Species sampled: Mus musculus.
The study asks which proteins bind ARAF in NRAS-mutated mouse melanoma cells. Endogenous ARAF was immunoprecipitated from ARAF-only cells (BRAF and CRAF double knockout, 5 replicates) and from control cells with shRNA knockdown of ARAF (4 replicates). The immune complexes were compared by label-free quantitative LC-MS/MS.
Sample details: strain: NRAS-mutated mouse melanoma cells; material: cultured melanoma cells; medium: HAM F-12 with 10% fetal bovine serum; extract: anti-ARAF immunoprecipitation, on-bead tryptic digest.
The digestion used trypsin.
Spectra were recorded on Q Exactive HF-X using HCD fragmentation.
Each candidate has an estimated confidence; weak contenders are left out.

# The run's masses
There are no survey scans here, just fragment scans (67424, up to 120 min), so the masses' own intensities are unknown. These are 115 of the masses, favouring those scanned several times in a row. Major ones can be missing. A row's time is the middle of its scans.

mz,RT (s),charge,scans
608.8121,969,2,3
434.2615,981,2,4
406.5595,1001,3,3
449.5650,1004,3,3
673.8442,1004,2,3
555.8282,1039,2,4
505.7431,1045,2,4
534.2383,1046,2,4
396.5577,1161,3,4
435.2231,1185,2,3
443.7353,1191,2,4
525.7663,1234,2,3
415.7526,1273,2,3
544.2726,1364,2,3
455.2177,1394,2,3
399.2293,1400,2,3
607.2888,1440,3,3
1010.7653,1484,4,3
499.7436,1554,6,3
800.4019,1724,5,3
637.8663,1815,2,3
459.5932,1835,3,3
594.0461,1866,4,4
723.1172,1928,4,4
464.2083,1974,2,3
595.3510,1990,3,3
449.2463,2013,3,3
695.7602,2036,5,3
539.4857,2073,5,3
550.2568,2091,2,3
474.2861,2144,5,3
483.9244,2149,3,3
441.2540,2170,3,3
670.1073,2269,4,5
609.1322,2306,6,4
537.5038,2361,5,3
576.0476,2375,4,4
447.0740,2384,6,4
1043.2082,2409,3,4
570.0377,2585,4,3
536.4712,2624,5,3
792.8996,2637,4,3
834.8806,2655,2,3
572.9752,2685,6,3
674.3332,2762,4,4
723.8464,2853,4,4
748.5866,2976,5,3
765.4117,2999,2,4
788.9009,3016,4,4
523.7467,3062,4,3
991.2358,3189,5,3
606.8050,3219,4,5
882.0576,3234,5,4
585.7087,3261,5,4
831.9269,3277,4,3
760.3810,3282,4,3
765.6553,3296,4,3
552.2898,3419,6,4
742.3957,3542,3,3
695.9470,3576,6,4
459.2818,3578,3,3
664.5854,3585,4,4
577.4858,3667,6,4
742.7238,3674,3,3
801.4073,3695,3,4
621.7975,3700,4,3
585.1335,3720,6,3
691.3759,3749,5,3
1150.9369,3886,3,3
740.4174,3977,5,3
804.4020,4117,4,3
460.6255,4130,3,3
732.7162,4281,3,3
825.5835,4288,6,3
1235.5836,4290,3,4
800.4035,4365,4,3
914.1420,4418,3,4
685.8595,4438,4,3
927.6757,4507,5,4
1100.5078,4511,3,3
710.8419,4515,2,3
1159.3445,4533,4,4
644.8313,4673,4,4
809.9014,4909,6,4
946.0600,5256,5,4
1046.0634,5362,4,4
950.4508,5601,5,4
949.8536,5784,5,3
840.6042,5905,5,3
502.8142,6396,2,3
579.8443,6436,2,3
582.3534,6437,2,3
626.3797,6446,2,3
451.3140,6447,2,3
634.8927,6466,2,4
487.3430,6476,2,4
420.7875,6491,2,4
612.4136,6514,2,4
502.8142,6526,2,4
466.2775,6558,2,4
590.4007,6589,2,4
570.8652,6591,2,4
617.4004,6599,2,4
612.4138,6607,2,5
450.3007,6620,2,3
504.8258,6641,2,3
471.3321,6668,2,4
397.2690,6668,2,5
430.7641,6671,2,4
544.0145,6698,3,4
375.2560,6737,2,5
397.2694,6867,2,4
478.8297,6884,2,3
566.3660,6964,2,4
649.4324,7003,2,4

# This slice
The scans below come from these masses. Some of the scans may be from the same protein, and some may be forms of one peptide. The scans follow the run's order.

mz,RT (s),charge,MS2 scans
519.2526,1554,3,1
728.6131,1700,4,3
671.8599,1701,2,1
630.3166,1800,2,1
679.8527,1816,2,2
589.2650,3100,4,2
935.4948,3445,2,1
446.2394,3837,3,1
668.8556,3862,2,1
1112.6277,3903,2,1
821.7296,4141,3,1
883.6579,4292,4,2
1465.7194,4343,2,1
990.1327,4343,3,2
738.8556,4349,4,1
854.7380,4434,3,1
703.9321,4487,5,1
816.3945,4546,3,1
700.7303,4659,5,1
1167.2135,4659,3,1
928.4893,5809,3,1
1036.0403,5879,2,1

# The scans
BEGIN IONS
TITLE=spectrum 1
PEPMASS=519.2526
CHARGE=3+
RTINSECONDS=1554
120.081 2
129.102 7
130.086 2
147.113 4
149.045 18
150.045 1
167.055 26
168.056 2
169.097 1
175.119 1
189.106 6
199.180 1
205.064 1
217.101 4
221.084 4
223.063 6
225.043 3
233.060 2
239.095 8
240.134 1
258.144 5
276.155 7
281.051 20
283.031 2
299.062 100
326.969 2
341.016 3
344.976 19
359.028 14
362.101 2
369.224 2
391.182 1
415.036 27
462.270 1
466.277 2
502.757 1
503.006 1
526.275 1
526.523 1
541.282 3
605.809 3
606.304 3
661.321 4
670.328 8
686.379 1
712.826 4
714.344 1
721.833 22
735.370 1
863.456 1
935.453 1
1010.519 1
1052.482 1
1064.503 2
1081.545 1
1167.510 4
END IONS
Suggested sequence: ICEEAFTRSKDEK [99%]
Identified fragments: Imm-F (120.08), y1-H2O (129.10), y1-NH3 (130.09), y1 (147.11), a2 (189.11), b2 (217.10), y2-H2O (258.14), y2 (276.16), internal CEE (362.10), y3 (391.18), y9++ (541.28), y10++ (605.81), y5 (606.30), y11-H2O++ (661.32), y11++ (670.33), y12-H2O++ (712.83), y12++ (721.83), y7 (863.46), y8 (1010.52)

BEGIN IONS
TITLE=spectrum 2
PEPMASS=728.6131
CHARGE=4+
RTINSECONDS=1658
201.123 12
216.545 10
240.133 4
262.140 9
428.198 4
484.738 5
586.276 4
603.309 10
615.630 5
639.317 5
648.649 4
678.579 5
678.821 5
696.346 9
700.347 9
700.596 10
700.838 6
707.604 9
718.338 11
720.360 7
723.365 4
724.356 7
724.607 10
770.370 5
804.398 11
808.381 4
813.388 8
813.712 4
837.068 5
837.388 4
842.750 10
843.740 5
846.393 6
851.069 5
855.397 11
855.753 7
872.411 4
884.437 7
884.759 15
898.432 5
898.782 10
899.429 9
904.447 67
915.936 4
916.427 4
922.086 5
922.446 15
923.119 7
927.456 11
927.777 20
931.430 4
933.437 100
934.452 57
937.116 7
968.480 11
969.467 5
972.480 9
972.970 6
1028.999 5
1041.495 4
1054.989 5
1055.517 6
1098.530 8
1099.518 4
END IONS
Suggested sequence: LSGQDVERGTFSHRHHVLHDQNVDK [99%]
Identified fragments: b2 (201.12), b3-H2O (240.13), y2 (262.14), y7++ (428.20), y8++ (484.74), y5-NH3 (586.28), y5 (603.31), b16+++ (615.63), b12++ (639.32), b17+++ (648.65), y23++++ (678.58), y6 (718.34), parent-NH3++++ (724.36), parent-NH3++++ M+1 (724.61), b20+++ (770.37), y20+++ (804.40), y7-H2O (837.39), y21+++ (842.75), b22+++ (851.07), y7 (855.40), y23+++ (904.45), b24+++ (922.45), y24+++ (933.44), y8 (968.48), b17++ (972.48)

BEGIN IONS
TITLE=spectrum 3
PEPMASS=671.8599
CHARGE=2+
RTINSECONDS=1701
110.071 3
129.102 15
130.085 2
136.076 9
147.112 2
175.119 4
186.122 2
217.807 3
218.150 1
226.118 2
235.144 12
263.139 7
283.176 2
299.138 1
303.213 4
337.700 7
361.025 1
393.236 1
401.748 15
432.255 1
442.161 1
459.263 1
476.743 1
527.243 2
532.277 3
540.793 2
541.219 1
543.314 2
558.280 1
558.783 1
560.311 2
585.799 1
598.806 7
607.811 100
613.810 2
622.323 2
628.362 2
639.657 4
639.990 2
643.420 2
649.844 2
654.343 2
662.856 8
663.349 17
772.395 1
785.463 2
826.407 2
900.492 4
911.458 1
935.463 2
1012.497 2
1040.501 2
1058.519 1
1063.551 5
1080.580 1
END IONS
Suggested sequence: VYYDLTRERK [99%]
Identified fragments: y1-H2O (129.10), y1-NH3 (130.09), Imm-Y (136.08), y1 (147.11), a2 (235.14), b2 (263.14), y2 (303.21), y6-NH3++ (393.24), y6++ (401.75), y3 (432.26), internal YYD (442.16), y7++ (459.26), y8-NH3++ (532.28), y8++ (540.79), b9++ (598.81), y9-NH3++ (613.81), y9++ (622.32), parent-H2O++ (662.86), parent-NH3++ (663.35), y6-NH3 (785.46), y7-NH3 (900.49), b7 (911.46), b8 (1040.50), y8-NH3 (1063.55), y8 (1080.58)

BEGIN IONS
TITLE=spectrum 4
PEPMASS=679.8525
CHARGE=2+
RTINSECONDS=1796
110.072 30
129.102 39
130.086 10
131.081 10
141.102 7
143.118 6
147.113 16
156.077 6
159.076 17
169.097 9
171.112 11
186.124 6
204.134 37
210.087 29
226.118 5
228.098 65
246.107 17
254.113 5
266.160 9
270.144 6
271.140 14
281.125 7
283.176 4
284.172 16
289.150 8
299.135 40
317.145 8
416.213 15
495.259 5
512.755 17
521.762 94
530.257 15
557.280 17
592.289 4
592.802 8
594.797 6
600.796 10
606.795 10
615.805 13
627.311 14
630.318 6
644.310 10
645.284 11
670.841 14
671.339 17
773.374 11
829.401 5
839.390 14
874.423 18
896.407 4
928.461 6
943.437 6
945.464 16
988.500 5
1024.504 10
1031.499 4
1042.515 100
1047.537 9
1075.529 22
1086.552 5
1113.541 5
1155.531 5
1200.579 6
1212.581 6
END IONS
Suggested sequence: VAAEWRNTFHK [99%]
Identified fragments: Imm-H (110.07), y1-H2O (129.10), y1-NH3 (130.09), a2 (143.12), y1 (147.11), b2 (171.11), y2-H2O (266.16), y2 (284.17), b5 (557.28), y9++ (594.80), b10++ (606.80), y10++ (630.32), parent-H2O++ (670.84), parent-NH3++ (671.34), b8 (928.46), y7 (988.50), a9 (1047.54), b9 (1075.53), b10 (1212.58)

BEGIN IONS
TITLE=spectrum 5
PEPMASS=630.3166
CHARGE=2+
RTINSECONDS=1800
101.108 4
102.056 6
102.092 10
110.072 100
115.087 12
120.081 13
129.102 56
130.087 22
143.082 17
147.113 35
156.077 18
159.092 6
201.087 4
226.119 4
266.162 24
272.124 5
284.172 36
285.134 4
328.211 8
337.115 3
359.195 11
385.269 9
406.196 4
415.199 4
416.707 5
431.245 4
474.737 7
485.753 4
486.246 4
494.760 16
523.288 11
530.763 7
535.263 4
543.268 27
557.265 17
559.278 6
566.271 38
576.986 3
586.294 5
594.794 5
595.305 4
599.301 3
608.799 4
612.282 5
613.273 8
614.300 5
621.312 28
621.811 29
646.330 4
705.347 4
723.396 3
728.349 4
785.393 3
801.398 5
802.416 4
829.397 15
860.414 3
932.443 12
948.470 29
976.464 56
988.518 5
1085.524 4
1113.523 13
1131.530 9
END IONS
Relative to scan 4, the neutral mass is about 99.07 Da lighter. The peaks in common include scan 4's y1, y2, y7 and y9++. Moved by the same mass, divided by the ion's charge: scan 4's b8 to 829.40 (b7 here), b9 to 976.46 (b8 here), b10 to 1113.52 (b9 here), b10++ to 557.27 (b9++ here).
Suggested sequence: AAEWRNTFHK [99%]
Identified fragments: Imm-K (101.11), Imm-E (102.06), Imm-H (110.07), a2 (115.09), Imm-F (120.08), y1-H2O (129.10), y1-NH3 (130.09), b2 (143.08), y1 (147.11), Imm-W (159.09), internal AE (201.09), y2-H2O (266.16), b3 (272.12), y2 (284.17), internal FH (285.13), b7-H2O++ (406.20), b7++ (415.20), y3 (431.25), y7-H2O++ (485.75), y7-NH3++ (486.25), y7++ (494.76), internal AEWR (543.27), b9++ (557.27), y8++ (559.28), y9++ (594.79), b5 (614.30), parent-H2O++ (621.31), parent-NH3++ (621.81), y5 (646.33), b6 (728.35), a7 (801.40), b7 (829.40), a8 (948.47), b8 (976.46), y7 (988.52), a9 (1085.52), b9 (1113.52)

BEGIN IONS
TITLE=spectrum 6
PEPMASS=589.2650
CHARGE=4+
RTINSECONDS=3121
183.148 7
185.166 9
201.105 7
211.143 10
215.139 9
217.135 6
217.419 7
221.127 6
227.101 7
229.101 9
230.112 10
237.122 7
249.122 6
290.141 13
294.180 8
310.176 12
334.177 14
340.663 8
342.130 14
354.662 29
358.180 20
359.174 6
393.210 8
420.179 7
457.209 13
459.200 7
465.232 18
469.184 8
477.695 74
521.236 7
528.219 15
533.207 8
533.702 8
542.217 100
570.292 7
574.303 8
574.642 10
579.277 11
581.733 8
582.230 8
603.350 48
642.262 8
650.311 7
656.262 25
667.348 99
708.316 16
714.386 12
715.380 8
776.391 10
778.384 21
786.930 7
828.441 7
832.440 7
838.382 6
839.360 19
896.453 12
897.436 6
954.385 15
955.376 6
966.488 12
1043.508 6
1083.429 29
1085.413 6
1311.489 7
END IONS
Suggested sequence: RNGHNEMDEPMFTQPLM[+15.9949]YK [99%]
Identified fragments: internal PL-CO (183.15), internal PM-CO (201.11), internal PL (211.14), internal FT-CO (221.13), internal EP (227.10), internal PM (229.10), internal TQ (230.11), internal FT (249.12), b5++ (290.14), y2 (310.18), y5++ (334.18), internal DEP (342.13), b6++ (354.66), internal PLM[+15.9949] (358.18), y3-CH4SO (393.21), b7++ (420.18), y3 (457.21), b4 (465.23), b8-NH3++ (469.18), b8++ (477.70), b9-H2O++ (533.21), b9-NH3++ (533.70), b9++ (542.22), y4 (570.29), b5 (579.28), b10-H2O++ (581.73), b10-NH3++ (582.23), y5-CH4SO (603.35), b11++ (656.26), y5 (667.35), b6 (708.32), y6-NH3 (778.38), b7 (839.36), y7 (896.45), b8 (954.39), b9 (1083.43)

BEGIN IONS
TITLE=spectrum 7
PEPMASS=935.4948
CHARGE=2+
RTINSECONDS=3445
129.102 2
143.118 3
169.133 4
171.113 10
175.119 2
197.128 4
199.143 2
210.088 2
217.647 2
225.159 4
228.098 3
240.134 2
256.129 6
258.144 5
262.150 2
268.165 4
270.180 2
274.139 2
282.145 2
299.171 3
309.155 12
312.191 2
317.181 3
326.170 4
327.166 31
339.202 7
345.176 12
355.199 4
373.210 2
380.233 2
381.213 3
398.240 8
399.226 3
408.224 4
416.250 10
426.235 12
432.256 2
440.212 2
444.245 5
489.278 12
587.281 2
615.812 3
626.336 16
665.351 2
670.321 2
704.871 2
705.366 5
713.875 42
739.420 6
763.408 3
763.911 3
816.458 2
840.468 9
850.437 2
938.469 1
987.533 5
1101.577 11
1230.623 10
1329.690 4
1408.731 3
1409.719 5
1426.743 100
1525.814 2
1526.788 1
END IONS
Suggested sequence: VASSVPVENFTIHGGLSR [99%]
Identified fragments: a2 (143.12), internal VP-CO (169.13), b2 (171.11), y1 (175.12), internal VP (197.13), b3-H2O (240.13), internal SSV-H2O (256.13), b3 (258.14), y2 (262.15), internal SSV (274.14), a4 (317.18), internal PVE (326.17), b4-H2O (327.17), b4 (345.18), a5 (416.25), b5-H2O (426.24), y4 (432.26), internal PVEN (440.21), b5 (444.25), y5 (489.28), internal PVENF (587.28), y11++ (615.81), y6 (626.34), y12++ (665.35), y13-H2O++ (704.87), y13-NH3++ (705.37), y13++ (713.88), y7 (739.42), y14++ (763.41), y14++ M+1 (763.91), y8 (840.47), y16++ (850.44), y9 (987.53), y10 (1101.58), y11 (1230.62), y12 (1329.69), y13-H2O (1408.73), y13-NH3 (1409.72), y13 (1426.74), y14 (1525.81)

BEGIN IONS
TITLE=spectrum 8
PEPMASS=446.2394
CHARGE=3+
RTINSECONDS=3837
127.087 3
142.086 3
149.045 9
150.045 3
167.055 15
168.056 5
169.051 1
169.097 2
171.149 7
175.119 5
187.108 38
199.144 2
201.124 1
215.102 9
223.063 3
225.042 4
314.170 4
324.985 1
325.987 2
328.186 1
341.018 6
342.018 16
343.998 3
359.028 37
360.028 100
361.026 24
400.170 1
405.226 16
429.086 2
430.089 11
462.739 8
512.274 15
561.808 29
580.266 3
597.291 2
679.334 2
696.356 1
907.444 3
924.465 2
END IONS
Suggested sequence: DVVVDLVCYRR [99%]
Identified fragments: y1 (175.12), a2 (187.11), b2 (215.10), b3 (314.17), internal VDL (328.19), y6++ (405.23), y7++ (462.74), y8++ (512.27), y9++ (561.81), y4-NH3 (580.27), y4 (597.29), y5-NH3 (679.33), y5 (696.36), y7-NH3 (907.44), y7 (924.47)

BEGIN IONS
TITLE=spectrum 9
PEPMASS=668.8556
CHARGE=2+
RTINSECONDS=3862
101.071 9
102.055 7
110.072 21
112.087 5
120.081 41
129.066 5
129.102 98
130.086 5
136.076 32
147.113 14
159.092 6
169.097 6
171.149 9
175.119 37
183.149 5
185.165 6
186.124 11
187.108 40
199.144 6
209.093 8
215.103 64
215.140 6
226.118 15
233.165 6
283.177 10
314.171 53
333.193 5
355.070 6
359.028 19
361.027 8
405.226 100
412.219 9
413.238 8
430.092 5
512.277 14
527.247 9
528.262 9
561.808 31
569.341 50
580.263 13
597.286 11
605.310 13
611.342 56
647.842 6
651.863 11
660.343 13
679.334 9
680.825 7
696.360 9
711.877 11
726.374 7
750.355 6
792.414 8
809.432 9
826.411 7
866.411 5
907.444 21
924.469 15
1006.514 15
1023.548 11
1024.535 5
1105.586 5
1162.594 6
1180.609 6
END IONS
Same neutral mass as scan 8, at another charge and at about the same time. Recurring here: that scan's b3, y1, y4, y5, y6++, y7, y8++ and y9++.
Suggested sequence: DVVVDLVCYRR [99%]
Identified fragments: Imm-R-NH3 (112.09), Imm-Y (136.08), internal VV-CO (171.15), y1 (175.12), a2 (187.11), internal VV (199.14), b2 (215.10), b3 (314.17), y6++ (405.23), b4 (413.24), y8++ (512.28), b5 (528.26), y9++ (561.81), y4-NH3 (580.26), y4 (597.29), y10++ (611.34), parent-NH3++ (660.34), y5-NH3 (679.33), y5 (696.36), y6-NH3 (792.41), y6 (809.43), y7-NH3 (907.44), y7 (924.47), y8-NH3 (1006.51), y8 (1023.55), y9-NH3 (1105.59), b10 (1162.59)

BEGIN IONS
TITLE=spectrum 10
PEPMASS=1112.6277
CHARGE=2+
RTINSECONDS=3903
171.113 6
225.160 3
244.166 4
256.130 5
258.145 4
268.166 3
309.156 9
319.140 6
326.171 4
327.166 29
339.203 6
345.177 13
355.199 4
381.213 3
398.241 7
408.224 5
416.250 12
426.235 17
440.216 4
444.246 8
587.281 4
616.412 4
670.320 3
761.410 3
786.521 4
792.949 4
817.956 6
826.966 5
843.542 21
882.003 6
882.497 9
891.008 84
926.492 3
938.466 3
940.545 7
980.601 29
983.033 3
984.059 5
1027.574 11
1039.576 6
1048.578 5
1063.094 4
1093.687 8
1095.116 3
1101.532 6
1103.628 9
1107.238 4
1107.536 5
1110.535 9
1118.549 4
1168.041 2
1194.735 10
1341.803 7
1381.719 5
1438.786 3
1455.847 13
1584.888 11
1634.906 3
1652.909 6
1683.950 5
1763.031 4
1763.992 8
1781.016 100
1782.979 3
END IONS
Relative to scan 7, this peptide measures about 354.27 Da heavier. The peaks in common include scan 7's b2, b3, b4 and b5. Shifted by that mass: that scan's y2 to 616.41 (y5 here), y4 to 786.52 (y7 here), y5 to 843.54 (y8 here), y6 to 980.60 (y9 here), y7 to 1093.69 (y10 here).
Suggested sequence: VASSVPVENFTIHGGLSRILK [99%]
Identified fragments: b2 (171.11), b3 (258.15), internal PVE (326.17), b4-H2O (327.17), b4 (345.18), a5 (416.25), b5-H2O (426.24), internal PVEN (440.22), b5 (444.25), internal PVENF (587.28), y5 (616.41), y7 (786.52), y14++ (792.95), y8 (843.54), y16-H2O++ (882.00), y16-NH3++ (882.50), y16++ (891.01), b18++ (926.49), y17++ (940.55), y9 (980.60), b19++ (983.03), y18++ (984.06), y19++ (1027.57), b20++ (1039.58), y20++ (1063.09), y10 (1093.69), parent-H2O++ (1103.63), y11 (1194.74), y12 (1341.80), b13 (1381.72), y13 (1455.85), y14 (1584.89), y15 (1683.95), y16-NH3 (1763.99), y16 (1781.02)

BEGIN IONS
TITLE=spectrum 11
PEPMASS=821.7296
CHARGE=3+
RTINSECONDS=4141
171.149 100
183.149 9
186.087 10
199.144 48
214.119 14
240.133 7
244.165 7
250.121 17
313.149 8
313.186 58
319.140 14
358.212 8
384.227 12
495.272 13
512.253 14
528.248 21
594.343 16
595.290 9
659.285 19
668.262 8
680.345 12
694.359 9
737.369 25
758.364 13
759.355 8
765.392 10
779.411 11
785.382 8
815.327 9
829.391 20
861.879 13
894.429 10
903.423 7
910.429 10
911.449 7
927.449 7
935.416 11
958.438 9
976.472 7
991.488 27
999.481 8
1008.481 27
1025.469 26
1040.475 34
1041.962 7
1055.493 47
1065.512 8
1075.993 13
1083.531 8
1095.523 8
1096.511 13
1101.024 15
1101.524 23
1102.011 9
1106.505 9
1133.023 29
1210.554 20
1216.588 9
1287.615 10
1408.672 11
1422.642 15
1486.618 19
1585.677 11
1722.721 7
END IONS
Suggested sequence: VVNAPIFHVNSDDPEAVM[+15.9949]YVCK [99%]
Identified fragments: a2 (171.15), internal NA (186.09), b2 (199.14), internal VN (214.12), y2 (250.12), b3 (313.19), internal PIF (358.21), b4 (384.23), internal PIFH (495.27), y4 (512.25), y9++ (528.25), internal PIFHV (594.34), y5-CH4SO (595.29), y5 (659.29), y6-CH4SO (694.36), y6 (758.36), y7-CH4SO (765.39), y7 (829.39), y15++ (861.88), b17-NH3++ (894.43), y16++ (935.42), y8 (958.44), b18++ (976.47), y9-CH4SO (991.49), y18-CH4SO++ (1008.48), y18++ (1040.48), y9 (1055.49), y19++ (1075.99), y20-CH4SO++ (1101.02), y20-CH4SO++ M+1 (1101.52), y20++ (1133.02), b13 (1408.67), y13 (1486.62), y14 (1585.68), y15 (1722.72)

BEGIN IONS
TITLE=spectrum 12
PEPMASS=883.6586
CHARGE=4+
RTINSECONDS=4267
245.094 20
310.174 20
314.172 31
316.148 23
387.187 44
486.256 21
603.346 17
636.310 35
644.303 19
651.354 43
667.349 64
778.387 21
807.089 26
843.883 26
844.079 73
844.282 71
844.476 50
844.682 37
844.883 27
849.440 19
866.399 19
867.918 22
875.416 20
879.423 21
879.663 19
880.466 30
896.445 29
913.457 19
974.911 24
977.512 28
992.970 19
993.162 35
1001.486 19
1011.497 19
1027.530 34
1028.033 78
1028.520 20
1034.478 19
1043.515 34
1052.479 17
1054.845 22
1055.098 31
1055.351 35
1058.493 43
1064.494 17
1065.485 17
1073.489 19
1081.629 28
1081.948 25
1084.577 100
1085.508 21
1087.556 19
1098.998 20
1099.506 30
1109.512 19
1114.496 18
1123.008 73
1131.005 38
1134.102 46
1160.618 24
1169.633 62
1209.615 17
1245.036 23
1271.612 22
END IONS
Suggested sequence: DVVVDLVCYRRNGHNEM[+15.9949]DEPMFTQPLM[+15.9949]YK [50%] or DVVVDLVCYRRNGHNEMDEPM[+15.9949]FTQPLM[+15.9949]YK [10%] or something unlisted [40%]
These differ only in where the modification sits.
Identified fragments, assuming the first: y2 (310.17), b3 (314.17), y5-CH4SO (603.35), y10++ (636.31), y5 (667.35), y6-NH3 (778.39), y7-NH3 (879.42), y7 (896.45), y8 (1043.52), y26+++ (1073.49), b19++ (1131.01), b21++ (1245.04), y10 (1271.61)

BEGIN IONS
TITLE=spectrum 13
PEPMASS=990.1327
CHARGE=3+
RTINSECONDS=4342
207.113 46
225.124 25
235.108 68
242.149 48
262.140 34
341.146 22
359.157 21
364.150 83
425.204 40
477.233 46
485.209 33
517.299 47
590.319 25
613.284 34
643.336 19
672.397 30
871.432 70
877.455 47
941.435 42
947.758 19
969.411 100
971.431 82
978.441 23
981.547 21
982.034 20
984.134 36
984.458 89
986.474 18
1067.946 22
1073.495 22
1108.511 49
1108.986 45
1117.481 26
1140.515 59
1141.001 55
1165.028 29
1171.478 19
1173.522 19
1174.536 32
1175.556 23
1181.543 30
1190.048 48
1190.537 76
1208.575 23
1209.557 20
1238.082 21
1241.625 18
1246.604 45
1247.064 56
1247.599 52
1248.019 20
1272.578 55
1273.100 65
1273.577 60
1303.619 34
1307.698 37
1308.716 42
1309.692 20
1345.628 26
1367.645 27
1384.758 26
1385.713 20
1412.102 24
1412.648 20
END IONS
Suggested sequence: YAELLVSQGVVNQPEYEEEISKYDK with a potassium ion in place of a proton (+37.956 Da); the site is not settled [40%] or something unlisted [60%]
Identified fragments: a2 (207.11), b2 (235.11), y2 (262.14), b3 (364.15), y3 (425.20), b4 (477.23), b5 (590.32), parent-H2O+++ (984.13), parent-NH3+++ (984.46), y19++ (1140.52), y20-NH3++ (1181.54), y20++ (1190.05), y21-NH3++ (1238.08), y21++ (1246.60), b22++ (1272.58), y10 (1303.62), b23-NH3++ (1345.63), y23++ (1367.65)

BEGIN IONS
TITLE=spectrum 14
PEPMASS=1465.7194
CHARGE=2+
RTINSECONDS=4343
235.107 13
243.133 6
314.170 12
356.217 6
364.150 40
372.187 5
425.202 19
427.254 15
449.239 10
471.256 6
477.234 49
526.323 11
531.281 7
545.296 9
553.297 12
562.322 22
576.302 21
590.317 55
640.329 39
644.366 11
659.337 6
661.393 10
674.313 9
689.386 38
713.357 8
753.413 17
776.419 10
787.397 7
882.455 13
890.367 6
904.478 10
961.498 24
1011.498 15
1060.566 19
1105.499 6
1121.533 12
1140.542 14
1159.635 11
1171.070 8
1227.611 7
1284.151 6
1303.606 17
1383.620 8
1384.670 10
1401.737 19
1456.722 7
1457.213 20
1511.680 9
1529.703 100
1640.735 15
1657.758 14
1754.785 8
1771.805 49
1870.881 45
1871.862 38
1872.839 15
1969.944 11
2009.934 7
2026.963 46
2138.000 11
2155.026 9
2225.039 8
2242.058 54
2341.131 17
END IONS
Suggested sequence: YAELLVSQGVVNQPEYEEEISKYDK [99%]
Identified fragments: b2 (235.11), internal EL (243.13), internal AEL (314.17), internal ELL (356.22), b3 (364.15), internal VSQG (372.19), y3 (425.20), internal AELL (427.25), a4 (449.24), b4 (477.23), y4 (553.30), a5 (562.32), b5 (590.32), y5 (640.33), a6 (661.39), b6 (689.39), y6 (753.41), b7 (776.42), y7 (882.46), b8 (904.48), b9 (961.50), y8 (1011.50), b10 (1060.57), y19++ (1121.53), y9 (1140.54), b11 (1159.64), y20++ (1171.07), y21++ (1227.61), y22++ (1284.15), y10 (1303.61), b13 (1401.74), parent-H2O++ (1456.72), parent-NH3++ (1457.21), y12-H2O (1511.68), y12 (1529.70), y13-NH3 (1640.74), y13 (1657.76), y14-NH3 (1754.79), y14 (1771.81), y15 (1870.88), y16 (1969.94), y17-NH3 (2009.93), y17 (2026.96), y18-NH3 (2138.00), y18 (2155.03), y19-NH3 (2225.04), y19 (2242.06), y20 (2341.13)

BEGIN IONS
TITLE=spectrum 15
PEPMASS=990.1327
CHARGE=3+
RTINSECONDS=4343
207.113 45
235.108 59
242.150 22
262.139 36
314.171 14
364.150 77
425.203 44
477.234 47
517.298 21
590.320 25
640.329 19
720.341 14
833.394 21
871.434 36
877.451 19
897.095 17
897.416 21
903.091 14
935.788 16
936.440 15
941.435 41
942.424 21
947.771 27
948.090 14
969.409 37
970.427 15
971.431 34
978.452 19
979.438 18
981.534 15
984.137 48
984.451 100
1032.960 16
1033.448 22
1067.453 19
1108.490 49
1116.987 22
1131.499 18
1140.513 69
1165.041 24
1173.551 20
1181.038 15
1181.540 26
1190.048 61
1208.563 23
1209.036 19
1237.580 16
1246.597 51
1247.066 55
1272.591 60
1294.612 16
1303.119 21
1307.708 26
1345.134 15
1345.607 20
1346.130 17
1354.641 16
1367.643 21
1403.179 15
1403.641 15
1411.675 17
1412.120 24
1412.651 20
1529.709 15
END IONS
Suggested sequence: YAELLVSQGVVNQPEYEEEISKYDK, carrying a potassium ion in place of a proton (+37.956 Da) at an undetermined site [40%] or something unlisted [60%]
Identified fragments: a2 (207.11), b2 (235.11), y2 (262.14), internal AEL (314.17), b3 (364.15), y3 (425.20), b4 (477.23), b5 (590.32), y5 (640.33), parent-H2O+++ (984.14), parent-NH3+++ (984.45), y17++ (1032.96), y19-H2O++ (1131.50), y19++ (1140.51), y20-H2O++ (1181.04), y20-NH3++ (1181.54), y20++ (1190.05), y21-H2O++ (1237.58), y21++ (1246.60), b22++ (1272.59), y22-NH3++ (1294.61), y22++ (1303.12), b23-H2O++ (1345.13), b23-NH3++ (1345.61), y23++ (1367.64), y24++ (1403.18)

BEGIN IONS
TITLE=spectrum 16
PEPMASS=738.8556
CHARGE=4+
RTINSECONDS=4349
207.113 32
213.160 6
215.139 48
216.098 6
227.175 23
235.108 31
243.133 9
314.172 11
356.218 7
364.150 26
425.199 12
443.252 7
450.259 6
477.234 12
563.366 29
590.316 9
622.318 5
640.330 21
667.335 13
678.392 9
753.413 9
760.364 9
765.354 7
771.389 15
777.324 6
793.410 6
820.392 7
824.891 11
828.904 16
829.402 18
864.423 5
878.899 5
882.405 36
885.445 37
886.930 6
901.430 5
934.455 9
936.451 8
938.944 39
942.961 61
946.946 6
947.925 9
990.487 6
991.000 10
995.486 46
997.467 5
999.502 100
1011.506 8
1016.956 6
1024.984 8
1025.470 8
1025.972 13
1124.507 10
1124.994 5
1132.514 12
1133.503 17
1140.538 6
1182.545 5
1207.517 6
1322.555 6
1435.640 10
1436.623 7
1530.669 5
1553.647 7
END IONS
Relative to scan 14, this peptide measures about 21.97 Da heavier. Recurring here: scan 14's b3, b4, b5, y3, y5, y6, y8 and y9. Moved by the same mass, divided by the ion's charge: scan 14's y19++ to 1132.51.
Suggested sequence: YAELLVSQGVVNQPEYEEEISKYDK plus a sodium ion in place of a proton (+21.982 Da), site not determined [90%]
Identified fragments: a2 (207.11), b2 (235.11), internal AEL (314.17), internal ELL (356.22), b3 (364.15), y3 (425.20), b4 (477.23), b5 (590.32), y5-H2O (622.32), y5 (640.33), y6 (753.41), y8 (1011.51), y17++ (1024.98), y19++ (1132.51), y9 (1140.54), y11-H2O (1436.62)

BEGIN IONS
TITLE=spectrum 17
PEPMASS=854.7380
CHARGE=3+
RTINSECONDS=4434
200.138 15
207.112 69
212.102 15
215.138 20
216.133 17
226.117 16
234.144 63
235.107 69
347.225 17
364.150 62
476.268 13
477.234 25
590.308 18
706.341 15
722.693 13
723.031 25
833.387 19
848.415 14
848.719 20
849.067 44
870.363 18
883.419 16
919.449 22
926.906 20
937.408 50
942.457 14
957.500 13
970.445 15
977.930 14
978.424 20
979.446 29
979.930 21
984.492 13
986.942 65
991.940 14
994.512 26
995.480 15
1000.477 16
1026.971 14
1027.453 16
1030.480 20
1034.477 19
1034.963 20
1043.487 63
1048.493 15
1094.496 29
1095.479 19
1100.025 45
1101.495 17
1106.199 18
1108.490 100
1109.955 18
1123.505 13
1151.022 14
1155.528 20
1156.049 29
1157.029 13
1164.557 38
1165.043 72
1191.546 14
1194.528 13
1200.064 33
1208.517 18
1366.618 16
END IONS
Suggested sequence: YAELLVSQGVVNQPEYEEEISK, carrying a potassium ion in place of a proton (+37.956 Da) at an undetermined site [40%] or something unlisted [60%]
Identified fragments: a2 (207.11), y2-H2O (216.13), internal QP (226.12), y2 (234.14), b2 (235.11), y3 (347.23), b3 (364.15), y4 (476.27), b4 (477.23), b5 (590.31), parent-H2O+++ (848.72), parent-NH3+++ (849.07), y16++ (937.41), y17-H2O++ (977.93), y17-NH3++ (978.42), y17++ (986.94), y18-H2O++ (1034.48), y18-NH3++ (1034.96), y18++ (1043.49), y19++ (1100.03), y20-H2O++ (1155.53), y20-NH3++ (1156.05), y20++ (1164.56), y21-NH3++ (1191.55), y21++ (1200.06)

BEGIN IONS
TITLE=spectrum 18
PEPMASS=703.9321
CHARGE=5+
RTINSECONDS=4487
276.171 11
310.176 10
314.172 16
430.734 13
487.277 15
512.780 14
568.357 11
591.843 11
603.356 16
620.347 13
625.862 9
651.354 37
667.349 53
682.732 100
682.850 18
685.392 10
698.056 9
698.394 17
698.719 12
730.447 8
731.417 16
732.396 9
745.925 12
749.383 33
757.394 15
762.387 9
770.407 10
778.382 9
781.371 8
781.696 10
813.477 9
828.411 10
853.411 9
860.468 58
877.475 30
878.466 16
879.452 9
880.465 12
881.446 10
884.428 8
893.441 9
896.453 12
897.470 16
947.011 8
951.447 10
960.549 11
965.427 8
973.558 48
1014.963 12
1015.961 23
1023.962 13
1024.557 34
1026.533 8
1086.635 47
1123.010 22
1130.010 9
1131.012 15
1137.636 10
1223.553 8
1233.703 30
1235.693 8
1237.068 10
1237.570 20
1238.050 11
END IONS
Suggested sequence: DVVVDLVCYRRNGHNEMDEPMFTQPLM[+15.9949]YK [45%] or DVVVDLVCYRRNGHNEMDEPM[+15.9949]FTQPLMYK [25%] or DVVVDLVCYRRNGHNEM[+15.9949]DEPMFTQPLMYK [15%]
These differ only in where the modification sits.
Identified fragments, assuming the first: y2 (310.18), b3 (314.17), y5 (667.35), y6-NH3 (778.38), y7 (896.45), b19++ (1123.01), b21++ (1237.07), b21++ M+1 (1237.57)
Apparently also in the isolation window: NRIAIYELLFKEGVM[+15.9949]VAK [z=3] - b5 (568.36), y6 (620.35), b6 (731.42), y7 (749.38), b7 (860.47), y9 (1024.56), b9 (1086.64), y10 (1137.64), b10 (1233.70)

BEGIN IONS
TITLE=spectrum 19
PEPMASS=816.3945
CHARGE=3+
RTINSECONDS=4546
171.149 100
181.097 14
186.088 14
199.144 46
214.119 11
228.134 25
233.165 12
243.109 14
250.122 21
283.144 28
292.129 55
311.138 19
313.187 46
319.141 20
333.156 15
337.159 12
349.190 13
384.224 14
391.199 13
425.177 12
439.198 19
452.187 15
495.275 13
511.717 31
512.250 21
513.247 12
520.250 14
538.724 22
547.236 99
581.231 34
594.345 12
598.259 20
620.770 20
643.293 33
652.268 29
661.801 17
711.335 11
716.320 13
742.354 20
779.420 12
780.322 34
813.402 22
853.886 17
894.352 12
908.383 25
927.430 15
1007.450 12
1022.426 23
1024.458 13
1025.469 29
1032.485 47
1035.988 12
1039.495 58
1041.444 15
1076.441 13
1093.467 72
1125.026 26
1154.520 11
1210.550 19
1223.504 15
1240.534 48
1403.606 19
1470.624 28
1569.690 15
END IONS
Compared with scan 11, this peptide measures about 16.01 Da lighter. Recurring here: scan 11's b2, b3, b4, y2 and y4. Moved by the same mass, divided by the ion's charge: scan 11's y5 to 643.29, y7 to 813.40, y9 to 1039.50, y9++ to 520.25, y13 to 1470.62.
Suggested sequence: VVNAPIFHVNSDDPEAVMYVCK [99%]
Identified fragments: a2 (171.15), b2 (199.14), y2 (250.12), b3 (313.19), y3 (349.19), b4 (384.22), internal PIFH (495.28), y4 (512.25), y9++ (520.25), y5 (643.29), y7 (813.40), y15++ (853.89), y18++ (1032.49), y9 (1039.50), y20++ (1125.03), y10 (1154.52), y13 (1470.62), y14 (1569.69)

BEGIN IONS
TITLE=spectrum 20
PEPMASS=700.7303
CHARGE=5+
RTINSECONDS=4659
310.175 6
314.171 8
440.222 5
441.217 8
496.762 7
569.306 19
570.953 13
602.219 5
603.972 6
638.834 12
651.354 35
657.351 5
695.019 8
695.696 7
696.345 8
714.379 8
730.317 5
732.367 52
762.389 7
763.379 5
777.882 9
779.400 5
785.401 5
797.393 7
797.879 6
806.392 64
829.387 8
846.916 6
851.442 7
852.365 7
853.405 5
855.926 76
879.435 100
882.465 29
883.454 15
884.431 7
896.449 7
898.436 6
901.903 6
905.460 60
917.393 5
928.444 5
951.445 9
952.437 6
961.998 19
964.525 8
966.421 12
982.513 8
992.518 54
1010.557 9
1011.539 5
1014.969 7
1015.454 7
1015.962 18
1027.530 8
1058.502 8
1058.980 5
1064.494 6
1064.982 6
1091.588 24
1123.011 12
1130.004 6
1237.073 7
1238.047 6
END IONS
Suggested sequence: DVVVDLVCYRRNGHNEMDEPMFTQPLMYK [90%]
Identified fragments: y2 (310.18), b3 (314.17), y3 (441.22), y5 (651.35), y6-NH3 (762.39), y8 (1027.53), b18++ (1058.50), b19++ (1123.01), b21++ (1237.07)

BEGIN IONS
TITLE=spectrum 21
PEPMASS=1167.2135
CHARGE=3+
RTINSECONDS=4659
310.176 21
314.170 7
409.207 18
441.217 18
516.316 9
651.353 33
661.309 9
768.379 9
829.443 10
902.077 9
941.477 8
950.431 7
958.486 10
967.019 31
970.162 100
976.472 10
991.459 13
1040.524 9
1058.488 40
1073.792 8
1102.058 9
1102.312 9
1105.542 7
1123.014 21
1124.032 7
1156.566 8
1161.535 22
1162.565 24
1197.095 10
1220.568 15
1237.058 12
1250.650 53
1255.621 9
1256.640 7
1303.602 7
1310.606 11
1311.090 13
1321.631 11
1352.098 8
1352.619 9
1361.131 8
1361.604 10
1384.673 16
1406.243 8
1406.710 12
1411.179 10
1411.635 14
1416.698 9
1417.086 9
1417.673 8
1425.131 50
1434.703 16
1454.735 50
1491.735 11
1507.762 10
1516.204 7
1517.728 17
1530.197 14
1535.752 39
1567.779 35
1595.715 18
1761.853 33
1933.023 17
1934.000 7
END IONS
The same neutral mass as scan 20, at another charge and at about the same time. Recurring here: scan 20's b3, b18++, b19++, b21++, y2, y3 and y5.
Suggested sequence: DVVVDLVCYRRNGHNEMDEPMFTQPLMYK [90%]
Identified fragments: y2 (310.18), b3 (314.17), y3 (441.22), y5 (651.35), b18++ (1058.49), b19++ (1123.01), parent-NH3+++ (1161.54), b21++ (1237.06), y10 (1255.62), b22++ (1310.61), b23-H2O++ (1352.10), b23-NH3++ (1352.62), b23++ (1361.13), y11 (1384.67), b24++ (1425.13), b26++ (1530.20), b27++ (1595.72)

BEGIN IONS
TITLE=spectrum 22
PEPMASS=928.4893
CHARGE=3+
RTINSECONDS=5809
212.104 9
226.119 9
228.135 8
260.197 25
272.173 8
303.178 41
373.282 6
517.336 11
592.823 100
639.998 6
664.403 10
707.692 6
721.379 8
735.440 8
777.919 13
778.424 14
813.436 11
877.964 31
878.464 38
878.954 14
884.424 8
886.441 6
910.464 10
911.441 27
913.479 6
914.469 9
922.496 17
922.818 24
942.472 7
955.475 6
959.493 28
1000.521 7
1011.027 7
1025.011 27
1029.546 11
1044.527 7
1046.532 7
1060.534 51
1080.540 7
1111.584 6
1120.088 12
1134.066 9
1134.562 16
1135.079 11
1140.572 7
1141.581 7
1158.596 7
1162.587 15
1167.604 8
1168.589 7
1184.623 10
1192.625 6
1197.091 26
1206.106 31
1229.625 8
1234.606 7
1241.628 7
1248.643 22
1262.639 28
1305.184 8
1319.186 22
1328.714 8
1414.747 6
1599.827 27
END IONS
Suggested sequence: RELVTNRTVDWALAEYMAFGSLLK [99%]
Identified fragments: y2 (260.20), y3 (373.28), y5 (517.34), b10++ (592.82), y6 (664.40), b12++ (721.38), y7 (735.44), b13++ (777.92), b13++ M+1 (778.42), b14++ (813.44), b15++ (877.96), b15++ M+1 (878.46), parent-H2O+++ (922.50), parent-NH3+++ (922.82), b16++ (959.49), b17++ (1025.01), y9 (1029.55), b18++ (1060.53), b19++ (1134.07), b19++ M+1 (1134.56), y20-NH3++ (1135.08), y10-H2O (1140.57), y10-H2O M+1 (1141.58), y10 (1158.60), b20++ (1162.59), b10-NH3 (1167.60), b21-H2O++ (1197.09), b21++ (1206.11), y11 (1229.63), b22++ (1262.64), y23-H2O++ (1305.18), b23++ (1319.19), y14 (1599.83)

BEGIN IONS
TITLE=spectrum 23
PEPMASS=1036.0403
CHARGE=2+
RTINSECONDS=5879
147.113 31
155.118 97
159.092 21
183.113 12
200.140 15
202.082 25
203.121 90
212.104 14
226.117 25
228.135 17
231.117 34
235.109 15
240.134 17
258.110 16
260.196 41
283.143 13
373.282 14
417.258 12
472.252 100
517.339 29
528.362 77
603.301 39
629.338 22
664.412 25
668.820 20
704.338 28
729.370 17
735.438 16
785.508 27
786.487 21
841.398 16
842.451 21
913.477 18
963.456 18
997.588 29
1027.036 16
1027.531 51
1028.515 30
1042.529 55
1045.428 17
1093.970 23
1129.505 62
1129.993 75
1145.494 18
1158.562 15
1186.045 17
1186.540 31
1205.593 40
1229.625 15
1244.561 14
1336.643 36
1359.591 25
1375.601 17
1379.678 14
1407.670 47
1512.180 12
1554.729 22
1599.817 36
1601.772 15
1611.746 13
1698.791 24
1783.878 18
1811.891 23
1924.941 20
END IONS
Compared with scan 22, the neutral mass is about 712.38 Da lighter. Recurring here: that scan's y2, y3, y5, y6, y7, y11 and y14. Shifted by that mass, divided by the ion's charge: scan 22's b16++ to 603.30 (b10++ here), b17++ to 668.82 (b11++ here), b18++ to 704.34 (b12++ here).
Suggested sequence: RTVDWALAEYMAFGSLLK [99%]
Identified fragments: y1 (147.11), Imm-W (159.09), y2 (260.20), y3 (373.28), b4 (472.25), y5 (517.34), b10++ (603.30), y6 (664.41), b11++ (668.82), b12++ (704.34), b6 (729.37), y7 (735.44), b15-NH3++ (841.40), b7 (842.45), b8 (913.48), parent-H2O++ (1027.04), parent-NH3++ (1027.53), b9 (1042.53), b10 (1205.59), y11 (1229.63), b11 (1336.64), a12 (1379.68), b12 (1407.67), b13 (1554.73), y14 (1599.82), b14 (1611.75), b15 (1698.79), a16 (1783.88), b16 (1811.89), b17 (1924.94)

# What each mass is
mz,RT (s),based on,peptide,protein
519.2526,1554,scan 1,ICEEAFTRSKDEK,Ogdh
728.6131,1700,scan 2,LSGQDVERGTFSHRHHVLHDQNVDK,Ogdh
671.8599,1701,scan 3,VYYDLTRERK,Ogdh
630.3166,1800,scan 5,AAEWRNTFHK,Ogdh
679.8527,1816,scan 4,VAAEWRNTFHK,Ogdh
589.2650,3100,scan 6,RNGHNEMDEPMFTQPLM[+15.9949]YK,Ogdh
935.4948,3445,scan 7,VASSVPVENFTIHGGLSR,Ogdh
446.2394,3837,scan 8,DVVVDLVCYRR,Ogdh
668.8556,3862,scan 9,DVVVDLVCYRR,Ogdh
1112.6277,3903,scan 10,VASSVPVENFTIHGGLSRILK,Ogdh
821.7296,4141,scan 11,VVNAPIFHVNSDDPEAVM[+15.9949]YVCK,Ogdh
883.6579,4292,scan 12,DVVVDLVCYRRNGHNEM[+15.9949]DEPMFTQPLM[+15.9949]YK (only a guess),"Ogdh, if the peptide is right"
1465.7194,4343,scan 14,YAELLVSQGVVNQPEYEEEISKYDK,Ogdh
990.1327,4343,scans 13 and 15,"YAELLVSQGVVNQPEYEEEISKYDK, carrying a potassium ion in place of a proton (+37.956 Da) at an undetermined site (only a guess)","Ogdh, if the peptide is right"
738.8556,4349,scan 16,"YAELLVSQGVVNQPEYEEEISKYDK plus a sodium ion in place of a proton (+21.982 Da), site not determined",Ogdh
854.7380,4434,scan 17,"YAELLVSQGVVNQPEYEEEISK, carrying a potassium ion in place of a proton (+37.956 Da) at an undetermined site (only a guess)","Ogdh, if the peptide is right"
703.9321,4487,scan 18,DVVVDLVCYRRNGHNEMDEPMFTQPLM[+15.9949]YK (site uncertain),Ogdh
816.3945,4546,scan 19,VVNAPIFHVNSDDPEAVMYVCK,Ogdh
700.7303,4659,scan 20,DVVVDLVCYRRNGHNEMDEPMFTQPLMYK,Ogdh
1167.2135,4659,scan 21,DVVVDLVCYRRNGHNEMDEPMFTQPLMYK,Ogdh
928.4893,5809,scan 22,RELVTNRTVDWALAEYMAFGSLLK,Ogdh
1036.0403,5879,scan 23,RTVDWALAEYMAFGSLLK,Ogdh

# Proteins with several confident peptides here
- Scans 1, 2, 3, 4, 5, 6, 7, 8, 9, 10, 11, 14, 16, 18, 19, 20, 21, 22 and 23: 14 peptides of 2-oxoglutarate dehydrogenase complex component E1 (Ogdh, Q60597). These scans cover residues 467-528, 540-577, 620-640, 643-666, 673-697 and 908-917 of its 1023 residues. Scans 12, 13, 15 and 17 may belong here too.